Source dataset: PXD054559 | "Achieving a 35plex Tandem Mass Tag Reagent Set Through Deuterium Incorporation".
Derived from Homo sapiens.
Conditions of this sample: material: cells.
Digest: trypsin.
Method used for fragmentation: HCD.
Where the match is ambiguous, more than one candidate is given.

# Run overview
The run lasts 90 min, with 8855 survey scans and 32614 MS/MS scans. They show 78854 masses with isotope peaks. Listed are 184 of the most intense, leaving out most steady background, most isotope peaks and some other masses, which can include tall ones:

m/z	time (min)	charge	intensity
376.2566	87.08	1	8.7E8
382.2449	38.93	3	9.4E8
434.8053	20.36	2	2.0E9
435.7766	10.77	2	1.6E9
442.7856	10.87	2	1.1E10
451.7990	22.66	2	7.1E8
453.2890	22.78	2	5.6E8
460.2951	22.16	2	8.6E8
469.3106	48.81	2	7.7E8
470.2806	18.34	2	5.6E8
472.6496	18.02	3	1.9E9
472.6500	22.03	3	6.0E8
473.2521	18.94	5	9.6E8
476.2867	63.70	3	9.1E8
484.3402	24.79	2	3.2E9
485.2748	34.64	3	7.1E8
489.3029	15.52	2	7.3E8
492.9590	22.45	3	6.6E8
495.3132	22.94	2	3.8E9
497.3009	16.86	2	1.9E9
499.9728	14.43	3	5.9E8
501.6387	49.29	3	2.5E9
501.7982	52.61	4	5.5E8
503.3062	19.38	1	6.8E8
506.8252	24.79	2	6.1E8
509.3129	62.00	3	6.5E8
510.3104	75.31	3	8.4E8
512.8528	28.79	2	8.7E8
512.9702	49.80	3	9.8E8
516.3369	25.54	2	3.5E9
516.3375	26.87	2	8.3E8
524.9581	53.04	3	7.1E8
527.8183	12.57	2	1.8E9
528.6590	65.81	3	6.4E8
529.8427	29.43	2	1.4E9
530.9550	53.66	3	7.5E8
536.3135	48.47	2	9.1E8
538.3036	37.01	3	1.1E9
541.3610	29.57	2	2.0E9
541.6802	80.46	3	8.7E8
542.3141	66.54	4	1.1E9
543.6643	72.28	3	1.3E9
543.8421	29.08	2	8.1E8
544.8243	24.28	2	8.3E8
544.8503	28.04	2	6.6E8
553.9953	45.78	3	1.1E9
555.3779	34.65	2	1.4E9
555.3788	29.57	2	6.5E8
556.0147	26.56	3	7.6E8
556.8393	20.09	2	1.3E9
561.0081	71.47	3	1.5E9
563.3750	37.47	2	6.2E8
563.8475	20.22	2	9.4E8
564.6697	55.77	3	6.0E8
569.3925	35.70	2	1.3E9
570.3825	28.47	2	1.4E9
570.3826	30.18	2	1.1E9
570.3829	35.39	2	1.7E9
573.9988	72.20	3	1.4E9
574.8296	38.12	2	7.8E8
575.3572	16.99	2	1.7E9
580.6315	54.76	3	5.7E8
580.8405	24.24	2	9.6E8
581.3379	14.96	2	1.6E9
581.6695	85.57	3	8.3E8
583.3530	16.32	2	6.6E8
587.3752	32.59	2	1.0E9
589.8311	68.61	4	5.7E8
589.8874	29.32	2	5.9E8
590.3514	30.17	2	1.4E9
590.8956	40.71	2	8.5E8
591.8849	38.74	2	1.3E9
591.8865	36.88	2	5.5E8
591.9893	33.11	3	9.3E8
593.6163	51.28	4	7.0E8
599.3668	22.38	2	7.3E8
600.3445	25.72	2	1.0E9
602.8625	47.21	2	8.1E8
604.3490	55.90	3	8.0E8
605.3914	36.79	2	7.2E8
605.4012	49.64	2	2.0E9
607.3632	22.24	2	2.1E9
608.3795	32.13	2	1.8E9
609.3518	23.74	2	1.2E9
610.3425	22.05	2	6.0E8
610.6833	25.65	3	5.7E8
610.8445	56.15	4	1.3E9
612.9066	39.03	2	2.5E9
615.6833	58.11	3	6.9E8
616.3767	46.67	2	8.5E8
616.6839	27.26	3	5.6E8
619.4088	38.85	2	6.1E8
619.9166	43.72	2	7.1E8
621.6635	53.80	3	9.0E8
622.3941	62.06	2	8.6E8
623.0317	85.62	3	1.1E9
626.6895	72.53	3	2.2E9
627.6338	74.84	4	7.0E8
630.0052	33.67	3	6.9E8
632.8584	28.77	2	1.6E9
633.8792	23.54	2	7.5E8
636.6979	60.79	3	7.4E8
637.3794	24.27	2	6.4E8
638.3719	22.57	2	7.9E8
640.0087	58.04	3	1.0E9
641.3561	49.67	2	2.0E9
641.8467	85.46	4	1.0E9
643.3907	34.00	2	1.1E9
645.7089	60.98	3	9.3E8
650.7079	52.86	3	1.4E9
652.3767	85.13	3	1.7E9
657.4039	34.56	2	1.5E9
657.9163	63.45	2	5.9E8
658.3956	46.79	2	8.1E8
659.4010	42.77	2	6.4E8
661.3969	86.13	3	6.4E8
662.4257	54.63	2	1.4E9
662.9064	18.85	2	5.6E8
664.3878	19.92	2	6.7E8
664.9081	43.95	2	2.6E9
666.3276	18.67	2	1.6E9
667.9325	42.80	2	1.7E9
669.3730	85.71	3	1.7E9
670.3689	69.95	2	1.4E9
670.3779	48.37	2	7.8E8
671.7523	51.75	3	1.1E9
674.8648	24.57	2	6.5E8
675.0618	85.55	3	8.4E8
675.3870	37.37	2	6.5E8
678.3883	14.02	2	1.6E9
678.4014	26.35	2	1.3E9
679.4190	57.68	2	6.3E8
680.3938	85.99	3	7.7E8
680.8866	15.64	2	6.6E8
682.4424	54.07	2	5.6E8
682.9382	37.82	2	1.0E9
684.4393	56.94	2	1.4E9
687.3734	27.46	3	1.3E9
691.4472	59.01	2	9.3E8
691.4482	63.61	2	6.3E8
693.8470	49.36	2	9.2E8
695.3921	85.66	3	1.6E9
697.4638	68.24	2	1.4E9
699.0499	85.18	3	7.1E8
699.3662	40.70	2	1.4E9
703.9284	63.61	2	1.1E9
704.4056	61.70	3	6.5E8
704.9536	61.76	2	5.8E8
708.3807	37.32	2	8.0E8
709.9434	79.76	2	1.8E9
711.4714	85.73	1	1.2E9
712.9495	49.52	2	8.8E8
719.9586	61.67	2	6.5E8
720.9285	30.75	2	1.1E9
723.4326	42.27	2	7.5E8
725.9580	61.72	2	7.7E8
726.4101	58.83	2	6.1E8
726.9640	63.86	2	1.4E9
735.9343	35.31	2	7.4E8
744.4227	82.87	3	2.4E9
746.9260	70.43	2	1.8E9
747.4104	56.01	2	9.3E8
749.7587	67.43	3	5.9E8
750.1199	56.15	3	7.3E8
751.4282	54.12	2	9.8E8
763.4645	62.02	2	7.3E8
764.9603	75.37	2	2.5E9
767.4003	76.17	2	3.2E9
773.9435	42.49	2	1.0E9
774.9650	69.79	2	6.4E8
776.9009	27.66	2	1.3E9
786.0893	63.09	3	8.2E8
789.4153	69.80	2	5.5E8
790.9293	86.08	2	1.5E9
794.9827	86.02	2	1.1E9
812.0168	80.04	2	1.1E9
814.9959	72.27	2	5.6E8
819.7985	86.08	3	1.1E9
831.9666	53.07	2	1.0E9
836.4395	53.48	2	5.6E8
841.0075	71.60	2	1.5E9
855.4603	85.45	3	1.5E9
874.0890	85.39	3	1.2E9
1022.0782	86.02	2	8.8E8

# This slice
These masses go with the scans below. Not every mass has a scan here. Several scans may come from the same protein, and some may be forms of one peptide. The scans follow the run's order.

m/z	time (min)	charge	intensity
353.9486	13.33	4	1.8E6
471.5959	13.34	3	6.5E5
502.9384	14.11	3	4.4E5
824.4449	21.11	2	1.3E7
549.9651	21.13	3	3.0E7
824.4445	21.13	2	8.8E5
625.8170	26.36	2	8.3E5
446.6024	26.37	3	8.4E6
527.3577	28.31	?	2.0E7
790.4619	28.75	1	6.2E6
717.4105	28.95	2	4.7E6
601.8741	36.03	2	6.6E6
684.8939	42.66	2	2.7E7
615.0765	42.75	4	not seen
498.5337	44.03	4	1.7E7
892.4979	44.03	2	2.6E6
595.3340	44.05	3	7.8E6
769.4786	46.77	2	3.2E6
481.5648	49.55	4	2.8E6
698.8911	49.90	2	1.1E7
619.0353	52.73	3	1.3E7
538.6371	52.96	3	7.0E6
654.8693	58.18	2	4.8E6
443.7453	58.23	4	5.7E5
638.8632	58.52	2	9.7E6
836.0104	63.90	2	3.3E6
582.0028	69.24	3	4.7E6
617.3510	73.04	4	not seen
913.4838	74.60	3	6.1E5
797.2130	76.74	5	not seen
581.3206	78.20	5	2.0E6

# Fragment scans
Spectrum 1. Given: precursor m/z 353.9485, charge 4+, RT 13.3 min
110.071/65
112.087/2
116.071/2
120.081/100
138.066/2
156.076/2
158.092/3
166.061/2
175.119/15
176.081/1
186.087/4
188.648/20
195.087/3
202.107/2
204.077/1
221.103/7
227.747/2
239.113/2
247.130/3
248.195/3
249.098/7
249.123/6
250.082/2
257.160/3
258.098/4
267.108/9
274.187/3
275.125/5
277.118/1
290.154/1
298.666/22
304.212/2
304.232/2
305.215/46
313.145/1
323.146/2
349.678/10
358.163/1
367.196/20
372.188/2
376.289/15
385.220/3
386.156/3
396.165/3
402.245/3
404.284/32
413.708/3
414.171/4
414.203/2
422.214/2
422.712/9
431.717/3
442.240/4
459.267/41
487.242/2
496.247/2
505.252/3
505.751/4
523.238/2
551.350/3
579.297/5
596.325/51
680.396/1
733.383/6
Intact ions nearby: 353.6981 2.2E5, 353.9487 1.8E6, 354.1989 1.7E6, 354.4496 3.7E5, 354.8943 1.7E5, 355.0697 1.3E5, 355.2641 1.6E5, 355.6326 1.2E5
Candidate: (+304.21)-VFEHHGQVR
Conf.: 0.99
Source protein: General transcription factor IIH subunit 2-like protein (GTF2H2C, Q6P1K8) (or a close relative)
Explained peaks:
- 175.12: y1+ +R
- 274.19: y2+ +V
- 402.25: y3+ +Q
- 459.27: y4+ +G
- 596.33: y5+ +H
- 298.67: y5++
- 733.38: y6+ +H
- 367.20: y6++
- 431.72: y7++ +E
- 505.25: y8++ +F
- 404.28: b1+ +(+304.21)-V
- 551.35: b2+ +F
- 680.40: b3+ +E
- 158.09: y1-NH3+
- 257.16: y2-NH3+
- 385.22: y3-NH3+
- 442.24: y4-NH3+
- 579.30: y5-NH3+
- 290.15: y5-NH3++
- 422.71: y7-H2O++
- 496.25: y8-H2O++
- 376.29: a1+
- 186.09: int GQ
- 195.09: int HG
- 239.11: int EH-CO
- 247.13: int HH-CO
- 249.10: int EH-H2O
- 249.12: int FE-CO
- 267.11: int EH
- 275.13: int HH
- 277.12: int FE
- 323.15: int HGQ
- 422.21: int HGQV
- 110.07: imm H
- 112.09: imm R-NH3
- 120.08: imm F
- 305.22: cleaved tag

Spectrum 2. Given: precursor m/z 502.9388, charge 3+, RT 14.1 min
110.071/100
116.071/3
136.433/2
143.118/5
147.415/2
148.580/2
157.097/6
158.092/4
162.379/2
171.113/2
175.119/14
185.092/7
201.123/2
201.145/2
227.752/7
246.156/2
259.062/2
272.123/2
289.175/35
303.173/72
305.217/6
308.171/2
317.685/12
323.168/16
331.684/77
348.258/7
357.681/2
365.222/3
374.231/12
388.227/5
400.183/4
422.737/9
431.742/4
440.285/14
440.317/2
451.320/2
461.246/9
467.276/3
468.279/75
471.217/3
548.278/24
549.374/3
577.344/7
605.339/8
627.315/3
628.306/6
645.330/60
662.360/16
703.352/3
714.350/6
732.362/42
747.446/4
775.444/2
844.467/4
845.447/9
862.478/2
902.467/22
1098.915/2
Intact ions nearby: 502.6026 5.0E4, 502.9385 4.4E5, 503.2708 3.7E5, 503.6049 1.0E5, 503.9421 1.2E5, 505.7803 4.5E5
Candidate: (+304.21)-YHGLSPSSQAR
Conf.: 0.99
Source protein: ATP-dependent DNA helicase Q4 (RECQL4, O94761)
Explained peaks:
- 175.12: y1+ +R
- 246.16: y2+ +A
- 461.25: y4+ +SQ
- 548.28: y5+ +S
- 645.33: y6+ +P
- 323.17: y6++
- 732.36: y7+ +S
- 845.45: y8+ +L
- 902.47: y9+ +G
- 468.28: b1+ +(+304.21)-Y
- 605.34: b2+ +H
- 303.17: b2++
- 662.36: b3+ +G
- 331.68: b3++
- 775.44: b4+ +L
- 388.23: b4++
- 862.48: b5+ +S
- 431.74: b5++
- 158.09: y1-NH3+
- 627.32: y6-H2O+
- 628.31: y6-NH3+
- 714.35: y7-H2O+
- 357.68: y7-H2O++
- 844.47: b5-H2O+
- 422.74: b5-H2O++
- 440.29: a1+
- 577.34: a2+
- 747.45: a4+
- 143.12: int GL-CO
- 157.10: int SP-CO
- 171.11: int GL
- 185.09: int SP
- 201.12: int LS
- 272.12: int SPS
- 308.17: int HGL
- 400.18: int PSSQ
- 471.22: int PSSQA
- 110.07: imm H
- 305.22: cleaved tag

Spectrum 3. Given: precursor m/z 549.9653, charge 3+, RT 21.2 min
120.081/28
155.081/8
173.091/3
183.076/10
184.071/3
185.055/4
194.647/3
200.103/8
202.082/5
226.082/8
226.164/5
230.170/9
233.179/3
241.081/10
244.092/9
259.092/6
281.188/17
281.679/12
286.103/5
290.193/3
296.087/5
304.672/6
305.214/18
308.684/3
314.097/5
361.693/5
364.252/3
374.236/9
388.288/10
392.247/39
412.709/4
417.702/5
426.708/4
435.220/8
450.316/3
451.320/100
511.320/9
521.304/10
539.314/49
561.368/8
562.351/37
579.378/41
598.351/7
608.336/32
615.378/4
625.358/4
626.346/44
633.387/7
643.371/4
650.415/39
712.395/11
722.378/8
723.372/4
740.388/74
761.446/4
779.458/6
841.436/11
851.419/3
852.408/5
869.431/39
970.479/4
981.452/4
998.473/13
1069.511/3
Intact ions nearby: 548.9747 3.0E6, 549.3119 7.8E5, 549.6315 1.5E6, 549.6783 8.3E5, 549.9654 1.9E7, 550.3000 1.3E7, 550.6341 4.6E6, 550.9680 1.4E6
Candidate: (+304.21)-SFSNEEAQK(+304.21)
Conf.: 0.99
Source protein: Peptidyl-prolyl cis-trans isomerase FKBP4 (FKBP4, Q02790)
Explained peaks:
- 451.32: y1+ +K(+304.21)
- 226.16: y1++
- 579.38: y2+ +Q
- 290.19: y2++
- 650.42: y3+ +A
- 779.46: y4+ +E
- 392.25: b1+ +(+304.21)-S
- 539.31: b2+ +F
- 626.35: b3+ +S
- 740.39: b4+ +N
- 869.43: b5+ +E
- 998.47: b6+ +E
- 1069.51: b7+ +A
- 561.37: y2-H2O+
- 562.35: y2-NH3+
- 281.68: y2-NH3++
- 633.39: y3-NH3+
- 761.45: y4-H2O+
- 521.30: b2-H2O+
- 608.34: b3-H2O+
- 722.38: b4-H2O+
- 851.42: b5-H2O+
- 852.41: b5-NH3+
- 981.45: b6-NH3+
- 364.25: a1+
- 511.32: a2+
- 598.35: a3+
- 712.40: a4+
- 841.44: a5+
- 970.48: a6+
- 184.07: int SN-H2O
- 200.10: int AQ
- 202.08: int SN
- 226.08: int NE-H2O
- 241.08: int EE-H2O
- 244.09: int NE
- 259.09: int EE
- 120.08: imm F
- 305.21: cleaved tag

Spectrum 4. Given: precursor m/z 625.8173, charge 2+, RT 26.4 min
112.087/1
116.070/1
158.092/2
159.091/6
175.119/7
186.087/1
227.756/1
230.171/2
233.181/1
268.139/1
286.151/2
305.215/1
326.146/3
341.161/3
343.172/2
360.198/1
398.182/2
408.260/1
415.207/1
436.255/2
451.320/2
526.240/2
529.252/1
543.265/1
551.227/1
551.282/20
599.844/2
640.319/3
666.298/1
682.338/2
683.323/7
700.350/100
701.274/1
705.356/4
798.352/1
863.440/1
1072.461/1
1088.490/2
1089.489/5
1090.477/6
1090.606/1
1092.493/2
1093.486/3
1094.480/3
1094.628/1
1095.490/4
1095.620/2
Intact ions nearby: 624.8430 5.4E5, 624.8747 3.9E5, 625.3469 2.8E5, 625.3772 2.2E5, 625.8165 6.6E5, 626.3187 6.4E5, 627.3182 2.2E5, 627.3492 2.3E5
Candidate: (+304.21)-MDPGWGQR
Conf.: 0.99
Source protein: Phospholipid transfer protein C2CD2L (C2CD2L, O14523)
Explained peaks:
- 175.12: y1+ +R
- 360.20: y3+ +GQ
- 700.35: y6+ +PGW
- 436.26: b1+ +(+304.21)-M
- 551.28: b2+ +D
- 705.36: b4+ +PG
- 158.09: y1-NH3+
- 286.15: y2-NH3+
- 343.17: y3-NH3+
- 529.25: y4-NH3+
- 683.32: y6-NH3+
- 798.35: y7-NH3+
- 408.26: a1+
- 186.09: int GQ
- 341.16: int PGW
- 398.18: int PGWG
- 526.24: int PGWGQ
- 112.09: imm R-NH3
- 159.09: imm W
- 305.22: cleaved tag

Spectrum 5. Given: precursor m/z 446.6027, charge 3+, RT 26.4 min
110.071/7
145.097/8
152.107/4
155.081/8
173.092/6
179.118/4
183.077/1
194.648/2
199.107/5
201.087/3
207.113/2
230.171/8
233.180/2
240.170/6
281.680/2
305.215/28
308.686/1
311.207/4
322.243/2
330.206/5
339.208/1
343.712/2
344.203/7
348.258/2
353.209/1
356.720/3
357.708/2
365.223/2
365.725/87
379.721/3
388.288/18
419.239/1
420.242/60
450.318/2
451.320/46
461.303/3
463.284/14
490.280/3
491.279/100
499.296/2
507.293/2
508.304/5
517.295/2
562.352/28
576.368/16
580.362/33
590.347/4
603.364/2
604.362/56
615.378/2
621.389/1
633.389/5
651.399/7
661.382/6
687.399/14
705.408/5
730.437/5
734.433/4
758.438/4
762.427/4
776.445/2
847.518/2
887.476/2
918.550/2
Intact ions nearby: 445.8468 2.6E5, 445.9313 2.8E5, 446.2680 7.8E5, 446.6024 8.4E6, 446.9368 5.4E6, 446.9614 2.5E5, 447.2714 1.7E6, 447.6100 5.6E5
Candidate: (+304.21)-DAAPVEK(+304.21)
Conf.: 0.55
Not ruled out: anything else - 0.45
Explained peaks:
- 451.32: y1+ +K(+304.21)
- 580.36: y2+ +E
- 847.52: y5+ +APV
- 918.55: y6+ +A
- 420.24: b1+ +(+304.21)-D
- 491.28: b2+ +A
- 758.44: b5+ +APV
- 887.48: b6+ +E
- 562.35: y2-H2O+
- 281.68: y2-H2O++
- 463.28: a2+
- 730.44: a5+
- 305.22: cleaved tag

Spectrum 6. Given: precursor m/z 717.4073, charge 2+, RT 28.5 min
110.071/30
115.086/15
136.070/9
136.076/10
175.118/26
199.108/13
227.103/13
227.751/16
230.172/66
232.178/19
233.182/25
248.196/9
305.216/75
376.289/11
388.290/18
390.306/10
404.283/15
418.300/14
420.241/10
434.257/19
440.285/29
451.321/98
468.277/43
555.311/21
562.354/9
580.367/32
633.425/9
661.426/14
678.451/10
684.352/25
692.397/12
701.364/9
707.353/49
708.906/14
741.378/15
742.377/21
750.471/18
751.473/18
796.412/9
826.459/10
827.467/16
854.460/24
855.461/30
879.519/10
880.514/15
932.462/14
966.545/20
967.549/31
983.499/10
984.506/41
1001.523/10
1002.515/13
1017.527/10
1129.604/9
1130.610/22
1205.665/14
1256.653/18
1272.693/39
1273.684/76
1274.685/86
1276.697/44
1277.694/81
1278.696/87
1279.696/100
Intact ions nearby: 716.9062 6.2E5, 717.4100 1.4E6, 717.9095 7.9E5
Candidate: (+304.21)-YSEGLEK(+304.21)
Conf.: 0.99
Source protein: Tetratricopeptide repeat protein 12 (TTC12, Q9H892)
Explained peaks:
- 451.32: y1+ +K(+304.21)
- 580.37: y2+ +E
- 750.47: y4+ +GL
- 879.52: y5+ +E
- 966.55: y6+ +S
- 468.28: b1+ +(+304.21)-Y
- 555.31: b2+ +S
- 684.35: b3+ +E
- 741.38: b4+ +G
- 854.46: b5+ +L
- 983.50: b6+ +E
- 562.35: y2-H2O+
- 440.29: a1+
- 708.91: precursor-NH3++
- 136.08: imm Y
- 305.22: cleaved tag

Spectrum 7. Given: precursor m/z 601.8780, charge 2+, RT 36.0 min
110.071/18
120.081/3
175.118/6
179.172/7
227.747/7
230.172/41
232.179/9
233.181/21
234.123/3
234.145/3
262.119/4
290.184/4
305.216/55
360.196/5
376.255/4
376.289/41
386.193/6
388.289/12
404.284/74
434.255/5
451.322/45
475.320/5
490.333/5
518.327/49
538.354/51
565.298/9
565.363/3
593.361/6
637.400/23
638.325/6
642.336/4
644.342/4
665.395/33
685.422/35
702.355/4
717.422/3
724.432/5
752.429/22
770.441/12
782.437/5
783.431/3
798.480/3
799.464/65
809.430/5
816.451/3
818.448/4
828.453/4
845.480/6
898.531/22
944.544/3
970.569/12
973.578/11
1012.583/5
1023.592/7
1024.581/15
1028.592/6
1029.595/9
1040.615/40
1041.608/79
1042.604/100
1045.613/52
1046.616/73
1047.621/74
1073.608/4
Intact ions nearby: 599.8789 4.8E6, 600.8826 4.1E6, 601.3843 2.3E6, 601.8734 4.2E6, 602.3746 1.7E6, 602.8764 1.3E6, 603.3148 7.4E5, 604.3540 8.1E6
Candidate: no reliable match

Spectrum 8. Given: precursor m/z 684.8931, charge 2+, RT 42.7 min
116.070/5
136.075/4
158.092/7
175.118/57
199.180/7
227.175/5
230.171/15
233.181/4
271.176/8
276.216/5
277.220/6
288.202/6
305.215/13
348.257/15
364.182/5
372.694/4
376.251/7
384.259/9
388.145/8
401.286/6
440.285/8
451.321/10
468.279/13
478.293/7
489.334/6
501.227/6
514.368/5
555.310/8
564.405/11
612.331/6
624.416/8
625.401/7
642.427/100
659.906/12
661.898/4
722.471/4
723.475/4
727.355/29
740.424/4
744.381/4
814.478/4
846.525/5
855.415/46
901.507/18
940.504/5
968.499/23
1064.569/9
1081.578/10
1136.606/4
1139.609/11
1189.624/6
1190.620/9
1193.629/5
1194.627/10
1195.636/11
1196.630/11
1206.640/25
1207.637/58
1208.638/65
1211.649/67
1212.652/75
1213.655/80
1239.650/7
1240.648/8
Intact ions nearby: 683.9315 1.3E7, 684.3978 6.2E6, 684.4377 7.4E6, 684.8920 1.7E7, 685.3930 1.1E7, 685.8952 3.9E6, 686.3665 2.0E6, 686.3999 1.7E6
Candidate: (+304.21)-YSGDQILIR
Conf.: 0.99
Source protein: Translocation protein SEC63 homolog (SEC63, Q9UGP8)
Explained peaks:
- 175.12: y1+ +R
- 288.20: y2+ +I
- 401.29: y3+ +L
- 514.37: y4+ +I
- 642.43: y5+ +Q
- 814.48: y7+ +GD
- 901.51: y8+ +S
- 468.28: b1+ +(+304.21)-Y
- 555.31: b2+ +S
- 612.33: b3+ +G
- 727.36: b4+ +D
- 855.42: b5+ +Q
- 968.50: b6+ +I
- 1081.58: b7+ +L
- 158.09: y1-NH3+
- 271.18: y2-NH3+
- 384.26: y3-NH3+
- 625.40: y5-NH3+
- 740.42: y6-NH3+
- 440.29: a1+
- 940.50: a6+
- 388.15: int SGDQ
- 136.08: imm Y
- 305.22: cleaved tag

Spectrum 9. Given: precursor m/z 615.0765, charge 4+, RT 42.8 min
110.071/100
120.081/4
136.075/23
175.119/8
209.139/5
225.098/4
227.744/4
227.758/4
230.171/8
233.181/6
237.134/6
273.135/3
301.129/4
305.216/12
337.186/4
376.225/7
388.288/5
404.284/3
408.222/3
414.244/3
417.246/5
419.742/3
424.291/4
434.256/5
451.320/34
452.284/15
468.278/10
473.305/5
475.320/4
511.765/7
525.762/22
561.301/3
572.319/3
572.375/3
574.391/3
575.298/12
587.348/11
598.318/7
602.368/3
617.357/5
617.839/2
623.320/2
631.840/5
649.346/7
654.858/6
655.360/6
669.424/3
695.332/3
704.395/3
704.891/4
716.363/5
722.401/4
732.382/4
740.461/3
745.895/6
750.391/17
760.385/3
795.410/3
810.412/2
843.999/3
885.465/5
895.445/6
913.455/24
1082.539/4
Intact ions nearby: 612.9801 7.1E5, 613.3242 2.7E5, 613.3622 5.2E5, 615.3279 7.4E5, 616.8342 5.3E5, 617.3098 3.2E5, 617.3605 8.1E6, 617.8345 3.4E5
Candidate: (+304.21)-ETGGTYHVILDESHYK(+304.21)
Conf.: 0.99
Source protein: General transcription factor IIH subunit 2-like protein (GTF2H2C, Q6P1K8) (or a close relative)
Explained peaks:
- 451.32: y1+ +K(+304.21)
- 376.23: y3++ +HY
- 419.74: y4++ +S
- 1082.54: y6+ +DE
- 598.32: y7++ +L
- 654.86: y8++ +I
- 704.40: y9++ +V
- 434.26: b1+ +(+304.21)-E
- 649.35: b4+ +TGG
- 750.39: b5+ +T
- 913.46: b6+ +Y
- 525.76: b7++ +H
- 575.30: b8++ +V
- 631.84: b9++ +I
- 745.90: b11++ +LD
- 810.41: b12++ +E
- 732.38: b5-H2O+
- 895.45: b6-H2O+
- 722.40: a5+
- 885.47: a6+
- 209.14: int HV-CO
- 225.10: int SH
- 237.13: int HV
- 273.14: int YH-CO
- 301.13: int YH
- 110.07: imm H
- 136.08: imm Y
- 305.22: cleaved tag
- 655.36: y8++ M+1
- 704.89: y9++ M+1

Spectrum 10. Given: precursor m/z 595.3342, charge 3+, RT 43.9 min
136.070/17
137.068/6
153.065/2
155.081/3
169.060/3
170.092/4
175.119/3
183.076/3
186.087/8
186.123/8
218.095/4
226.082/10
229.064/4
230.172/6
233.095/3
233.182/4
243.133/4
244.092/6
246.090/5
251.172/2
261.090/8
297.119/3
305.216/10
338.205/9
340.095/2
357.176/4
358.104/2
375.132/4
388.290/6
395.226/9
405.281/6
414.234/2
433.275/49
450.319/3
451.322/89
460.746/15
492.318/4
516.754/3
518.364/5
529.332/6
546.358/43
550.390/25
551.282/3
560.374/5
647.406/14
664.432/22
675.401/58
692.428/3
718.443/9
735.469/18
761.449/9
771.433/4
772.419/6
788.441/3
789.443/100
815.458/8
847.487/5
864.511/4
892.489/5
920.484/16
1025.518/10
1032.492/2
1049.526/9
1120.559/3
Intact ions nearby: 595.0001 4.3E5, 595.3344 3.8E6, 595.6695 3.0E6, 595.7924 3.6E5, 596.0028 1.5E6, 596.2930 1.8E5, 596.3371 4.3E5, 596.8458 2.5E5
Candidate: (+304.21)-QLENMEANVK(+304.21)
Conf.: 0.99
Source protein: Cyclin-T1 (CCNT1, O60563)
Explained peaks:
- 451.32: y1+ +K(+304.21)
- 550.39: y2+ +V
- 664.43: y3+ +N
- 735.47: y4+ +A
- 864.51: y5+ +E
- 433.28: b1+ +(+304.21)-Q
- 546.36: b2+ +L
- 675.40: b3+ +E
- 789.44: b4+ +N
- 920.48: b5+ +M
- 1049.53: b6+ +E
- 1120.56: b7+ +A
- 718.44: y4-NH3+
- 847.49: y5-NH3+
- 529.33: b2-NH3+
- 771.43: b4-H2O+
- 772.42: b4-NH3+
- 1032.49: b6-NH3+
- 405.28: a1+
- 518.36: a2+
- 647.41: a3+
- 761.45: a4+
- 892.49: a5+
- 186.09: int AN
- 218.10: int NM-CO
- 226.08: int EN-H2O
- 233.10: int ME-CO
- 243.13: int LE
- 244.09: int EN
- 246.09: int NM
- 261.09: int ME
- 357.18: int LEN
- 375.13: int ENM
- 305.22: cleaved tag

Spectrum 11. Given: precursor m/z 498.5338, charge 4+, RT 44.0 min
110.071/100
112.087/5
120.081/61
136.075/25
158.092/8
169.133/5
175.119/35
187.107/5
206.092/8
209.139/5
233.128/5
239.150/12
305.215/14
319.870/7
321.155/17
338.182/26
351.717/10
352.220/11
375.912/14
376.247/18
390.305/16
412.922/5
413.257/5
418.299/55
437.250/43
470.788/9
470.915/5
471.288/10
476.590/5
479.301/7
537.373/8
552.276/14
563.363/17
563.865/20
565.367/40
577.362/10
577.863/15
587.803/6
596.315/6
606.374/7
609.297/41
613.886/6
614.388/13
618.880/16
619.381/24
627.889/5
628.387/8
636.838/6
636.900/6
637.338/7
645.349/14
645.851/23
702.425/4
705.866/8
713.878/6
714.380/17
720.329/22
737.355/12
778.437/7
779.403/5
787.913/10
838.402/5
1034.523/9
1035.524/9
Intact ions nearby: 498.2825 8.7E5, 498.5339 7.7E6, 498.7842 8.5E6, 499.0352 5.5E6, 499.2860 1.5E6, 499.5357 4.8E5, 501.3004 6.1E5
Candidate: (+304.21)-LFHVRPVTQGDVYR
Conf.: 0.99
Source protein: Rho-associated protein kinase 1 (ROCK1, Q13464)
Explained peaks:
- 175.12: y1+ +R
- 338.18: y2+ +Y
- 437.25: y3+ +V
- 552.28: y4+ +D
- 609.30: y5+ +G
- 737.36: y6+ +Q
- 838.40: y7+ +T
- 1034.52: y9+ +PV
- 645.35: y11++ +VR
- 713.88: y12++ +H
- 418.30: b1+ +(+304.21)-L
- 565.37: b2+ +F
- 702.43: b3+ +H
- 351.72: b3++
- 479.30: b5++ +VR
- 319.87: b5+++
- 352.22: b6+++ +P
- 577.36: b7++ +V
- 627.89: b8++ +T
- 158.09: y1-NH3+
- 321.16: y2-NH3+
- 720.33: y6-NH3+
- 636.84: y11-NH3++
- 470.79: b5-NH3++
- 618.88: b8-H2O++
- 390.31: a1+
- 537.37: a2+
- 110.07: imm H
- 112.09: imm R-NH3
- 120.08: imm F
- 136.08: imm Y
- 305.22: cleaved tag
- 471.29: b5-NH3++ M+1
- 637.34: y11-NH3++ M+1
- 1035.52: y9+ M+1

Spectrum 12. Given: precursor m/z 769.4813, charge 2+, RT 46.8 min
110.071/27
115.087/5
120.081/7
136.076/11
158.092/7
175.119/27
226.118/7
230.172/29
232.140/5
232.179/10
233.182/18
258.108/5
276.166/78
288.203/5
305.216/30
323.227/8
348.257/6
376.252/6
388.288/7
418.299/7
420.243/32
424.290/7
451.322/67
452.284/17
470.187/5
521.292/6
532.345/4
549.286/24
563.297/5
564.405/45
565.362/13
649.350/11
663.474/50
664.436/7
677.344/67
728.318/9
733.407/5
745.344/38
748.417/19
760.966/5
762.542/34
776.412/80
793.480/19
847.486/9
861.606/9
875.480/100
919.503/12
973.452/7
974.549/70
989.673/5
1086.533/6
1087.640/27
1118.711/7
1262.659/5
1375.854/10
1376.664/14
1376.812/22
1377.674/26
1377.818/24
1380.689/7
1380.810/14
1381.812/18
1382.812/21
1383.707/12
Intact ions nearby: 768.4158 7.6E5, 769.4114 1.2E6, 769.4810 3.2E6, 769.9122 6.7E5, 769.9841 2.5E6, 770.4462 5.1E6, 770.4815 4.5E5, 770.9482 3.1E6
Candidate: (+304.21)-DEQVVVIK(+304.21)
Conf.: 0.90
Source protein: Aprataxin (APTX, Q7Z2E3)
Explained peaks:
- 451.32: y1+ +K(+304.21)
- 564.41: y2+ +I
- 663.47: y3+ +V
- 762.54: y4+ +V
- 861.61: y5+ +V
- 989.67: y6+ +Q
- 1118.71: y7+ +E
- 420.24: b1+ +(+304.21)-D
- 549.29: b2+ +E
- 677.34: b3+ +Q
- 776.41: b4+ +V
- 875.48: b5+ +V
- 974.55: b6+ +V
- 1087.64: b7+ +I
- 521.29: a2+
- 649.35: a3+
- 748.42: a4+
- 847.49: a5+
- 760.97: precursor-NH3++
- 258.11: int EQ
- 305.22: cleaved tag
Likely interfering peptide: (+304.21)-FLVEPQEDTR [z=2] - y1+ 175.12, y2+ 276.17, b3+ 664.44, y6+ 745.34, b4+ 793.48, b8+ 1262.66

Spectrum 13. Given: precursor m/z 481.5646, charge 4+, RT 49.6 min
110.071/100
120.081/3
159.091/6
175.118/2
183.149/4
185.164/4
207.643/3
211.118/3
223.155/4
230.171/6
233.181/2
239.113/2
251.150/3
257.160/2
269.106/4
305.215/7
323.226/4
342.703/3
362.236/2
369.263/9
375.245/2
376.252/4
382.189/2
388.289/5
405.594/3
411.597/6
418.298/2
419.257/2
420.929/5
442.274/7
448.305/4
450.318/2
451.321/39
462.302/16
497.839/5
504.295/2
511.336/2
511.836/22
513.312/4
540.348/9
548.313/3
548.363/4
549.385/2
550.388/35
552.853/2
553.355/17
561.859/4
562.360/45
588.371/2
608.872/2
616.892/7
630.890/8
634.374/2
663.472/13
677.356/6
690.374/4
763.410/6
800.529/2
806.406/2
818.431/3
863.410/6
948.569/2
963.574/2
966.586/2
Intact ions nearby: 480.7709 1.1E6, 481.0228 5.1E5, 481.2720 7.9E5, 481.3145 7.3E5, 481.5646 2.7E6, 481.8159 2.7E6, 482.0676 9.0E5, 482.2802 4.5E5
Candidate: (+304.21)-K(+304.21)WVTHLVK(+304.21)
Conf.: 0.99
Source protein: Rho-associated protein kinase 1 (ROCK1, Q13464)
Explained peaks:
- 451.32: y1+ +K(+304.21)
- 550.39: y2+ +V
- 663.47: y3+ +L
- 800.53: y4+ +H
- 369.26: b1++ +(+304.21)-K(+304.21)
- 462.30: b2++ +W
- 511.84: b3++ +V
- 562.36: b4++ +T
- 630.89: b5++ +H
- 420.93: b5+++
- 553.36: b4-H2O++
- 211.12: int TH-CO
- 223.16: int HL-CO
- 239.11: int TH
- 251.15: int HL
- 110.07: imm H
- 159.09: imm W
- 305.22: cleaved tag

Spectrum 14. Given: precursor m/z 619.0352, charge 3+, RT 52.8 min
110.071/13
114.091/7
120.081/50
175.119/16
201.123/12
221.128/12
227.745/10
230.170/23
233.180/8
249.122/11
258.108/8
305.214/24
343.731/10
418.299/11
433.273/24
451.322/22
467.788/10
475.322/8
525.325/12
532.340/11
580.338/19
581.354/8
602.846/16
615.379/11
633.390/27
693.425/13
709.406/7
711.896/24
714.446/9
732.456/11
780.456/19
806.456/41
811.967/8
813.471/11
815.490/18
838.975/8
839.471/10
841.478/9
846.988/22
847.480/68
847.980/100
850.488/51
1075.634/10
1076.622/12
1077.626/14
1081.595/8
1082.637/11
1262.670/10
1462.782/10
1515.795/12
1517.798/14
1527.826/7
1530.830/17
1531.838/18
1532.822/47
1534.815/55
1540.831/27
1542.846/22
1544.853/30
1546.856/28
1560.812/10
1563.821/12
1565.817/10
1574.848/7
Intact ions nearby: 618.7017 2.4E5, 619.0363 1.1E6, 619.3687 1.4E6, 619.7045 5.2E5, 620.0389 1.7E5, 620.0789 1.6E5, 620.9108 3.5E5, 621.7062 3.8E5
Candidate: (+304.21)-QFLSLRPEEK(+304.21)
Conf.: 0.99
Source protein: ATP-dependent DNA helicase Q4 (RECQL4, O94761)
Explained peaks:
- 451.32: y1+ +K(+304.21)
- 709.41: y3+ +EE
- 806.46: y4+ +P
- 1075.63: y6+ +LR
- 433.27: b1+ +(+304.21)-Q
- 580.34: b2+ +F
- 693.43: b3+ +L
- 780.46: b4+ +S
- 525.33: b6++ +LR
- 120.08: imm F
- 305.21: cleaved tag

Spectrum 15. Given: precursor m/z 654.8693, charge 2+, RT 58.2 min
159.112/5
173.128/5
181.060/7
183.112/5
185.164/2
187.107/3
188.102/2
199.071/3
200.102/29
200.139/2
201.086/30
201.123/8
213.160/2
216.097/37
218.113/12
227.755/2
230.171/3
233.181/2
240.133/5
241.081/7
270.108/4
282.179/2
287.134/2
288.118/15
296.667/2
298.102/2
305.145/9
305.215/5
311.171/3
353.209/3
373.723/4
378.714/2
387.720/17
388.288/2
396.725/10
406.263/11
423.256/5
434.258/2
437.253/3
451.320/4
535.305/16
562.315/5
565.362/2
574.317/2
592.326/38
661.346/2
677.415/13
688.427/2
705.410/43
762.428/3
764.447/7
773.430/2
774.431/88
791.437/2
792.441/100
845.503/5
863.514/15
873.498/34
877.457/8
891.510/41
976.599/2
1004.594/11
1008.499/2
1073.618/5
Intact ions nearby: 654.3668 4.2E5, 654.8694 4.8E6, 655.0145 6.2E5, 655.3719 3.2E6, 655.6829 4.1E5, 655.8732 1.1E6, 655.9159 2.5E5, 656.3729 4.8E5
Candidate: (+304.21)-TEGLSVLSQA
Conf.: 0.99
Source protein: Eukaryotic translation initiation factor 2 subunit 1 (EIF2S1, P05198)
Explained peaks:
- 218.11: y2+ +QA
- 305.15: y3+ +S
- 774.43: y8+
- 406.26: b1+ +(+304.21)-T
- 535.31: b2+ +E
- 592.33: b3+ +G
- 705.41: b4+ +L
- 792.44: b5+ +S
- 891.51: b6+ +V
- 1004.59: b7+ +L
- 200.10: y2-H2O+
- 201.09: y2-NH3+
- 287.13: y3-H2O+
- 288.12: y3-NH3+
- 574.32: b3-H2O+
- 873.50: b6-H2O+
- 1073.62: b8-H2O+
- 677.42: a4+
- 764.45: a5+
- 863.51: a6+
- 976.60: a7+
- 159.11: int SV-CO
- 173.13: int LS-CO
- 183.11: int LS-H2O
- 185.16: int VL-CO
- 187.11: int SV
- 188.10: int SQ-CO
- 201.12: int LS
- 213.16: int VL
- 216.10: int SQ
- 305.22: cleaved tag

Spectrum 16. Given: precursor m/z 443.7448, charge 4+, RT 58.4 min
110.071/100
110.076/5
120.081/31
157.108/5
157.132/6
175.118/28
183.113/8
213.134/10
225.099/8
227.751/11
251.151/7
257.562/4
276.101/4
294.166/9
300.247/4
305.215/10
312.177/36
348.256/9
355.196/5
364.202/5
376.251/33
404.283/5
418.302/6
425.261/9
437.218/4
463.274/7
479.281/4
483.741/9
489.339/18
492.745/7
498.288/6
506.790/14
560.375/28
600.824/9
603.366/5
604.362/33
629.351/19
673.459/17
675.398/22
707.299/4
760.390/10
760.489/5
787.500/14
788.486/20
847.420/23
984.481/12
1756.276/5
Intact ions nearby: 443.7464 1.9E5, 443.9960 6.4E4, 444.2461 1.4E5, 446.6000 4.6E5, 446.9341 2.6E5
Candidate: (+304.21)-ALDAIHSMGFIHR
Conf.: 0.99
Source protein: Rho-associated protein kinase 1 (ROCK1, Q13464)
Explained peaks:
- 175.12: y1+ +R
- 312.18: y2+ +H
- 425.26: y3+ +I
- 213.13: y3++
- 629.35: y5+ +GF
- 760.39: y6+ +M
- 847.42: y7+ +S
- 984.48: y8+ +H
- 492.75: y8++
- 376.25: b1+ +(+304.21)-A
- 489.34: b2+ +L
- 604.36: b3+ +D
- 675.40: b4+ +A
- 788.49: b5+ +I
- 463.27: b6++ +H
- 506.79: b7++ +S
- 600.82: b9++ +MG
- 157.11: y1-H2O+
- 294.17: y2-H2O+
- 483.74: y8-H2O++
- 348.26: a1+
- 760.49: a5+
- 225.10: int HS
- 251.15: int IH
- 276.10: int SMG
- 110.07: imm H
- 120.08: imm F
- 305.22: cleaved tag

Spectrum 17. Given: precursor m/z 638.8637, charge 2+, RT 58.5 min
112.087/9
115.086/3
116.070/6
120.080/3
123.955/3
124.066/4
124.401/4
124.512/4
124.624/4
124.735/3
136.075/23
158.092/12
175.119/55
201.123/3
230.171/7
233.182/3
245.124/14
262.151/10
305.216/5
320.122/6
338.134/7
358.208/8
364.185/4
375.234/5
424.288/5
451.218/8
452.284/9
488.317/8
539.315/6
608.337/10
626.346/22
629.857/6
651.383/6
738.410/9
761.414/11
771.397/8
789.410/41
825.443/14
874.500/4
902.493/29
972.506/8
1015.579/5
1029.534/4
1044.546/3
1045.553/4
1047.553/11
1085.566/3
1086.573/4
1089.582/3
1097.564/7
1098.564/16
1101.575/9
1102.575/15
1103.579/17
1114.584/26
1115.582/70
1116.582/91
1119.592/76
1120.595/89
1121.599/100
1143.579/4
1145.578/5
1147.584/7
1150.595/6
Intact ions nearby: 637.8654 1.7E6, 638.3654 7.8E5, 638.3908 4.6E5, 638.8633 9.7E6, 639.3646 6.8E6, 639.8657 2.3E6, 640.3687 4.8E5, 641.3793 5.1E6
Candidate: (+304.21)-FSSYLLSR
Conf.: 0.99
Source protein: ERI1 exoribonuclease 3 (ERI3, O43414)
Explained peaks:
- 175.12: y1+ +R
- 262.15: y2+ +S
- 375.23: y3+ +L
- 488.32: y4+ +L
- 651.38: y5+ +Y
- 738.41: y6+ +S
- 825.44: y7+ +S
- 452.28: b1+ +(+304.21)-F
- 539.32: b2+ +S
- 626.35: b3+ +S
- 789.41: b4+ +Y
- 902.49: b5+ +L
- 1015.58: b6+ +L
- 158.09: y1-NH3+
- 245.12: y2-NH3+
- 358.21: y3-NH3+
- 608.34: b3-H2O+
- 771.40: b4-H2O+
- 424.29: a1+
- 761.41: a4+
- 874.50: a5+
- 629.86: precursor-H2O++
- 320.12: int SSY-H2O
- 338.13: int SSY
- 364.19: int SYL
- 451.22: int SSYL
- 112.09: imm R-NH3
- 120.08: imm F
- 136.08: imm Y
- 305.22: cleaved tag

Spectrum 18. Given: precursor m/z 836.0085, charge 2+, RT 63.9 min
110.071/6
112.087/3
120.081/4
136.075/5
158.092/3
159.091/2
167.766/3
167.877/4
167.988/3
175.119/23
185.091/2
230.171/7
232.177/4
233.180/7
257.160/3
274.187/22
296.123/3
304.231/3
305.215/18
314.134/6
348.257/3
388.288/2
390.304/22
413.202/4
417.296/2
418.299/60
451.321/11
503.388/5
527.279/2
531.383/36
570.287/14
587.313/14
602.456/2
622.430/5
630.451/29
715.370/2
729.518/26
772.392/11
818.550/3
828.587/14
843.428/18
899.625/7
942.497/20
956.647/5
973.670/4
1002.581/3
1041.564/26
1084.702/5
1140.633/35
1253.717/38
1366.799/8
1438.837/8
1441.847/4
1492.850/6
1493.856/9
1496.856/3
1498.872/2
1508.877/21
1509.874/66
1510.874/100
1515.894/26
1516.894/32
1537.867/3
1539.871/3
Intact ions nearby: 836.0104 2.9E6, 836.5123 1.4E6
Candidate: (+304.21)-LIVVVAGQPSEVR
Conf.: 0.99
Source protein: Neurobeachin-like protein 2 (NBEAL2, Q6ZNJ1)
Explained peaks:
- 175.12: y1+ +R
- 274.19: y2+ +V
- 587.31: y5+ +PSE
- 715.37: y6+ +Q
- 772.39: y7+ +G
- 843.43: y8+ +A
- 942.50: y9+ +V
- 1041.56: y10+ +V
- 1140.63: y11+ +V
- 1253.72: y12+ +I
- 418.30: b1+ +(+304.21)-L
- 531.38: b2+ +I
- 630.45: b3+ +V
- 729.52: b4+ +V
- 828.59: b5+ +V
- 899.63: b6+ +A
- 956.65: b7+ +G
- 1084.70: b8+ +Q
- 158.09: y1-NH3+
- 257.16: y2-NH3+
- 570.29: y5-NH3+
- 390.30: a1+
- 503.39: a2+
- 602.46: a3+
- 185.09: int PS
- 296.12: int PSE-H2O
- 314.13: int PSE
- 413.20: int PSEV
- 112.09: imm R-NH3
- 305.22: cleaved tag

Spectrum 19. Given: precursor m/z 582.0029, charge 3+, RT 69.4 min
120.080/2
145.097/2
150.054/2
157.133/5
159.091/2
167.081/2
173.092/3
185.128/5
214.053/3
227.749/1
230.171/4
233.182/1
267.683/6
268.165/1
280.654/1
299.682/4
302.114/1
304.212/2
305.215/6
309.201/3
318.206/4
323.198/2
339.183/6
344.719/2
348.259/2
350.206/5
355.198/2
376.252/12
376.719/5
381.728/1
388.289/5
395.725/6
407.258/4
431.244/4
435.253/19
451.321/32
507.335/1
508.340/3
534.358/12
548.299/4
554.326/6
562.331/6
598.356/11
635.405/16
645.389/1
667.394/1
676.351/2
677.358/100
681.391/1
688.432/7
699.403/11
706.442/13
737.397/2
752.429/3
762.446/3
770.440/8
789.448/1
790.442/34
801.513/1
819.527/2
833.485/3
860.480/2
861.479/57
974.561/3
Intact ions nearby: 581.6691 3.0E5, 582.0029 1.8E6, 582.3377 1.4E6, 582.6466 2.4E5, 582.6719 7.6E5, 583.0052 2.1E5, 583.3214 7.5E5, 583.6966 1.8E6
Candidate: (+304.21)-AWDIAIATM(+15.99)K(+304.21)
Conf.: 0.99
Source protein: Peptidyl-prolyl cis-trans isomerase FKBP4 (FKBP4, Q02790)
Explained peaks:
- 451.32: y1+ +K(+304.21)
- 598.36: y2+ +M(+15.99)
- 299.68: y2++
- 699.40: y3+ +T
- 350.21: y3++
- 770.44: y4+ +A
- 376.25: b1+ +(+304.21)-A
- 562.33: b2+ +W
- 677.36: b3+ +D
- 790.44: b4+ +I
- 861.48: b5+ +A
- 974.56: b6+ +I
- 534.36: y2-CH4SO+
- 267.68: y2-CH4SO++
- 635.41: y3-CH4SO+
- 681.39: y3-H2O+
- 318.21: y3-CH4SO++
- 706.44: y4-CH4SO+
- 752.43: y4-H2O+
- 376.72: y4-H2O++
- 819.53: y5-CH4SO+
- 348.26: a1+
- 762.45: a4+
- 833.49: a5+
- 145.10: int AT-CO
- 157.13: int IA-CO
- 173.09: int AT
- 185.13: int IA
- 302.11: int WD
- 159.09: imm W
- 305.22: cleaved tag

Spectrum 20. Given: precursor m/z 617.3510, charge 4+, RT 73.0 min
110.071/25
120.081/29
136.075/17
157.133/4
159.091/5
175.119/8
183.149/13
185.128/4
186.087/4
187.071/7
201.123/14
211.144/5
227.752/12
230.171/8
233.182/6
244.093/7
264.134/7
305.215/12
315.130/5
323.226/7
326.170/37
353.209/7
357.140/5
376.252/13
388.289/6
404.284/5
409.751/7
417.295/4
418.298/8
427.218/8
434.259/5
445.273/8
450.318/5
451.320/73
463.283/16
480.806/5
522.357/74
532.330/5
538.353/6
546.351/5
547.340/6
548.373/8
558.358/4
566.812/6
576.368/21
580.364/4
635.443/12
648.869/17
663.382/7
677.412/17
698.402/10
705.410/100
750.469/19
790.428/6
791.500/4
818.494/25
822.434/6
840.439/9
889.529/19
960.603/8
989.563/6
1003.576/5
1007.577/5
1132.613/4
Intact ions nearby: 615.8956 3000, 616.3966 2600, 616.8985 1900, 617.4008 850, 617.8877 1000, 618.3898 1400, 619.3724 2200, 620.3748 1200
Candidate: (+304.21)-ASIEIANESGETPLDIAK(+304.21)
Conf.: 0.90
Source protein: Arf-GAP with SH3 domain, ANK repeat and PH domain-containing protein 2 (ASAP2, O43150)
Explained peaks:
- 451.32: y1+ +K(+304.21)
- 522.36: y2+ +A
- 635.44: y3+ +I
- 750.47: y4+ +D
- 960.60: y6+ +PL
- 480.81: y6++
- 376.25: b1+ +(+304.21)-A
- 463.28: b2+ +S
- 576.37: b3+ +I
- 705.41: b4+ +E
- 818.49: b5+ +I
- 889.53: b6+ +A
- 1003.58: b7+ +N
- 1132.61: b8+ +E
- 445.27: b2-H2O+
- 558.36: b3-H2O+
- 548.37: a3+
- 677.41: a4+
- 157.13: int IA-CO
- 183.15: int PL-CO
- 185.13: int IA
- 186.09: int AN
- 187.07: int GE
- 201.12: int SI
- 211.14: int PL
- 244.09: int NE
- 315.13: int ANE
- 326.17: int PLD
- 427.22: int TPLD
- 305.22: cleaved tag

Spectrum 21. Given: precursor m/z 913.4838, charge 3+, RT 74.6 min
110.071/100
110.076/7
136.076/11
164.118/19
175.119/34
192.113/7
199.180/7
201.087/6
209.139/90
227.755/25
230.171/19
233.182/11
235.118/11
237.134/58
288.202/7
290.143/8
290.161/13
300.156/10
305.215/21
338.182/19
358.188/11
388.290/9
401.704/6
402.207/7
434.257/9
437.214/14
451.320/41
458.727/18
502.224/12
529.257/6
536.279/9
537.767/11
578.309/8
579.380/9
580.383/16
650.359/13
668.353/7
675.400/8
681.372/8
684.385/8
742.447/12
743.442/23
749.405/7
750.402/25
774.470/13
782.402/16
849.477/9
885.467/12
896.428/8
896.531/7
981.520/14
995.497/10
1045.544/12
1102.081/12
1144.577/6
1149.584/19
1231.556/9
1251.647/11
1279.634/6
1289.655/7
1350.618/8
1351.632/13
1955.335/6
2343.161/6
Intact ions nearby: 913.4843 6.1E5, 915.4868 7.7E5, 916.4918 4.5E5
Candidate: HVAEVLEYTK(+304.21)DEQLESLFQR
Conf.: 0.85
Not ruled out: anything else - 0.15
Source protein: Eukaryotic translation initiation factor 2 subunit 1 (EIF2S1, P05198)
Explained peaks:
- 175.12: y1+ +R
- 650.36: y5+
- 1149.58: y9+
- 1045.54: y14++
- 1102.08: y15++ +L
- 1251.65: y18++ +AEV
- 237.13: b2+ +HV
- 437.21: b4+ +AE
- 536.28: b5+ +V
- 290.16: b3-H2O+
- 209.14: a2+
- 201.09: int AE
- 300.16: int VAE
- 110.07: imm H
- 136.08: imm Y
- 305.22: cleaved tag

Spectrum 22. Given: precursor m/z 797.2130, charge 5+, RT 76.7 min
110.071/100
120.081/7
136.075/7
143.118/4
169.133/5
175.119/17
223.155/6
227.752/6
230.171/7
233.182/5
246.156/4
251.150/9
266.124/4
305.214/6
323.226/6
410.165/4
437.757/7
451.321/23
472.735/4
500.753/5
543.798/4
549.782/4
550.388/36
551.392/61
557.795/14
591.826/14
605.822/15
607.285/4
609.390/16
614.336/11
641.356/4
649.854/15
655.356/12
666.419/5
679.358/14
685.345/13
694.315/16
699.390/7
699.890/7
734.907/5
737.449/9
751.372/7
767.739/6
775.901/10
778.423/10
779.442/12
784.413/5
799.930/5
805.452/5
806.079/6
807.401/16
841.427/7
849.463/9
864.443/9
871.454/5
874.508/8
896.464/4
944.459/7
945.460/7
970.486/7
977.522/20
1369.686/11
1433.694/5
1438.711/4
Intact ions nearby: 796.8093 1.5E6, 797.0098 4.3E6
Candidate: (+304.21)-TASDVAQHLAVAEEPDLHGPAPVPTNLHLSVSMDR as its M+3 isotope
Conf.: 0.90
Source protein: ATP-dependent DNA helicase Q4 (RECQL4, O94761)
Explained peaks:
- 175.12: y1+ +R
- 607.29: y5+
- 694.32: y6+ +S
- 807.40: y7+ +L
- 944.46: y8+ +H
- 472.74: y8++
- 1369.69: y12+
- 685.35: y12++
- 679.36: b4+
- 778.42: b5+ +V
- 849.46: b6+ +A
- 977.52: b7+ +Q
- 557.80: b8++ +H
- 614.34: b9++ +L
- 649.85: b10++ +A
- 699.39: b11++ +V
- 734.91: b12++ +A
- 605.82: b9-NH3++
- 223.16: int HL-CO
- 251.15: int HL
- 266.12: int QH
- 110.07: imm H
- 305.21: cleaved tag
- 699.89: b11++ M+1
- 945.46: y8+ M+1

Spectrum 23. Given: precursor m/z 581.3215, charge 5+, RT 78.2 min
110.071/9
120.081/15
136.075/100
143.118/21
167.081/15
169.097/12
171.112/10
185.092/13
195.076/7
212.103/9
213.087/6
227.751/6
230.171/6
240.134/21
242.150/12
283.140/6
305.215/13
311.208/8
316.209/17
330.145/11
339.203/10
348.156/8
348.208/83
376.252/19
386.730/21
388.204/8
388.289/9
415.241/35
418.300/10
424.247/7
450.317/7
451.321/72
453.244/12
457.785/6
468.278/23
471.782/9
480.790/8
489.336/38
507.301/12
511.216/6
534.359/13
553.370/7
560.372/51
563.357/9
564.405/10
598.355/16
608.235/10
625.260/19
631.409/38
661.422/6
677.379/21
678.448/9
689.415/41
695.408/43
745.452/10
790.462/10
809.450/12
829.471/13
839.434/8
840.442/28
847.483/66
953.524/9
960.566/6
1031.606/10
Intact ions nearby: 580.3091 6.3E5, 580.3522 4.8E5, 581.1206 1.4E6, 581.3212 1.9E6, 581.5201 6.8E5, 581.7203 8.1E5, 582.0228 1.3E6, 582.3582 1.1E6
Candidate: (+304.21)-ALAETGIAVPSYYNPAAVNPM(+15.99)K(+304.21) as its M+1 isotope
Conf.: 0.98
Source protein: Arginine/serine-rich coiled-coil protein 2 (RSRC2, Q7L4I2)
Explained peaks:
- 451.32: y1+ +K(+304.21)
- 598.36: y2+ +M(+15.99)
- 695.41: y3+ +P
- 348.21: y3++
- 809.45: y4+ +N
- 376.25: b1+ +(+304.21)-A
- 489.34: b2+ +L
- 560.37: b3+ +A
- 689.42: b4+ +E
- 790.46: b5+ +T
- 847.48: b6+ +G
- 960.57: b7+ +I
- 1031.61: b8+ +A
- 534.36: y2-CH4SO+
- 631.41: y3-CH4SO+
- 316.21: y3-CH4SO++
- 745.45: y4-CH4SO+
- 829.47: b6-H2O+
- 661.42: a4+
- 143.12: int GI-CO
- 167.08: int PS-H2O
- 169.10: int PA
- 171.11: int GI
- 185.09: int PS
- 212.10: int NP
- 240.13: int PAA
- 242.15: int GIA
- 283.14: int NPA
- 330.15: int PSY-H2O
- 339.20: int PAAV
- 348.16: int PSY
- 453.24: int PAAVN
- 511.22: int PSYY
- 625.26: int PSYYN
- 136.08: imm Y
- 305.22: cleaved tag

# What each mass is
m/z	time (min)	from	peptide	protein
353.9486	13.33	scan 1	(+304.21)-VFEHHGQVR	GTF2H2C (or a close relative)
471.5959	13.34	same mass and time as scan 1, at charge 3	(+304.21)-VFEHHGQVR	GTF2H2C (or a close relative)
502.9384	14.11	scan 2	(+304.21)-YHGLSPSSQAR	RECQL4
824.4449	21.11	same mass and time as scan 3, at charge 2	(+304.21)-SFSNEEAQK(+304.21)	FKBP4
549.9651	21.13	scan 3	(+304.21)-SFSNEEAQK(+304.21)	FKBP4
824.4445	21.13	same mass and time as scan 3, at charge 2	(+304.21)-SFSNEEAQK(+304.21)	FKBP4
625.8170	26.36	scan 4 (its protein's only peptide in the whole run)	(+304.21)-MDPGWGQR	C2CD2L (rests on one peptide)
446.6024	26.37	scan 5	(+304.21)-DAAPVEK(+304.21) (uncertain)	-
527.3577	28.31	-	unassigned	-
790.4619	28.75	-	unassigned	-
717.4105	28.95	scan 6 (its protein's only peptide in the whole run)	(+304.21)-YSEGLEK(+304.21)	TTC12 (rests on one peptide)
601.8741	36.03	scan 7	unassigned	-
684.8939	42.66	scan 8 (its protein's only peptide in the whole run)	(+304.21)-YSGDQILIR	SEC63 (rests on one peptide)
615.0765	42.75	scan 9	(+304.21)-ETGGTYHVILDESHYK(+304.21)	GTF2H2C (or a close relative)
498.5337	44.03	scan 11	(+304.21)-LFHVRPVTQGDVYR	ROCK1
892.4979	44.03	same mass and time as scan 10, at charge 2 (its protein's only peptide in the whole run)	(+304.21)-QLENMEANVK(+304.21)	CCNT1 (rests on one peptide)
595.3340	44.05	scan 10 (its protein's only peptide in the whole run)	(+304.21)-QLENMEANVK(+304.21)	CCNT1 (rests on one peptide)
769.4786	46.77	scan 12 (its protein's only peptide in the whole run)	(+304.21)-DEQVVVIK(+304.21)	APTX (rests on one peptide)
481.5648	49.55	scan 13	(+304.21)-K(+304.21)WVTHLVK(+304.21)	ROCK1
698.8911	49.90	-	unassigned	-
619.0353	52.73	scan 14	(+304.21)-QFLSLRPEEK(+304.21)	RECQL4
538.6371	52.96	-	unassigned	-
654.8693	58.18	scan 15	(+304.21)-TEGLSVLSQA	EIF2S1
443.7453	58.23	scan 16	(+304.21)-ALDAIHSMGFIHR	ROCK1
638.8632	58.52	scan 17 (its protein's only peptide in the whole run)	(+304.21)-FSSYLLSR	ERI3 (rests on one peptide)
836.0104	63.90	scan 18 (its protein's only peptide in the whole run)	(+304.21)-LIVVVAGQPSEVR	NBEAL2 (rests on one peptide)
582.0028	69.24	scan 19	(+304.21)-AWDIAIATM(+15.99)K(+304.21)	FKBP4
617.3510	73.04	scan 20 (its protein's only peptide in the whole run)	(+304.21)-ASIEIANESGETPLDIAK(+304.21)	ASAP2 (rests on one peptide)
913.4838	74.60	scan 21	HVAEVLEYTK(+304.21)DEQLESLFQR	EIF2S1
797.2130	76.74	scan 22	(+304.21)-TASDVAQHLAVAEEPDLHGPAPVPTNLHLSVSMDR as its M+3 isotope	RECQL4
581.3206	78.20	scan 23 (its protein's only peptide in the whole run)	(+304.21)-ALAETGIAVPSYYNPAAVNPM(+15.99)K(+304.21) as its M+1 isotope	RSRC2 (rests on one peptide)

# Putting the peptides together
- Scans 1 and 9: 2 peptides of General transcription factor IIH subunit 2-like protein (GTF2H2C, Q6P1K8). These scans cover residues 46-54 and 214-229 of its 395 residues. Each could also come from a close relative.
- Scans 2, 14 and 22: 3 peptides of ATP-dependent DNA helicase Q4 (RECQL4, O94761). These scans cover residues 319-329, 648-682 and 1145-1154 of its 1208 residues.
- Scans 3 and 19: 2 peptides of Peptidyl-prolyl cis-trans isomerase FKBP4 (FKBP4, Q02790). These scans cover residues 89-98 and 305-313 of its 459 residues.
- Scans 11, 13 and 16: 3 peptides of Rho-associated protein kinase 1 (ROCK1, Q13464). These scans cover residues 185-197, 1173-1186 and 1307-1314 of its 1354 residues.
- Scans 15 and 21: 2 peptides of Eukaryotic translation initiation factor 2 subunit 1 (EIF2S1, P05198). These scans cover residues 114-133 and 245-254 of its 315 residues.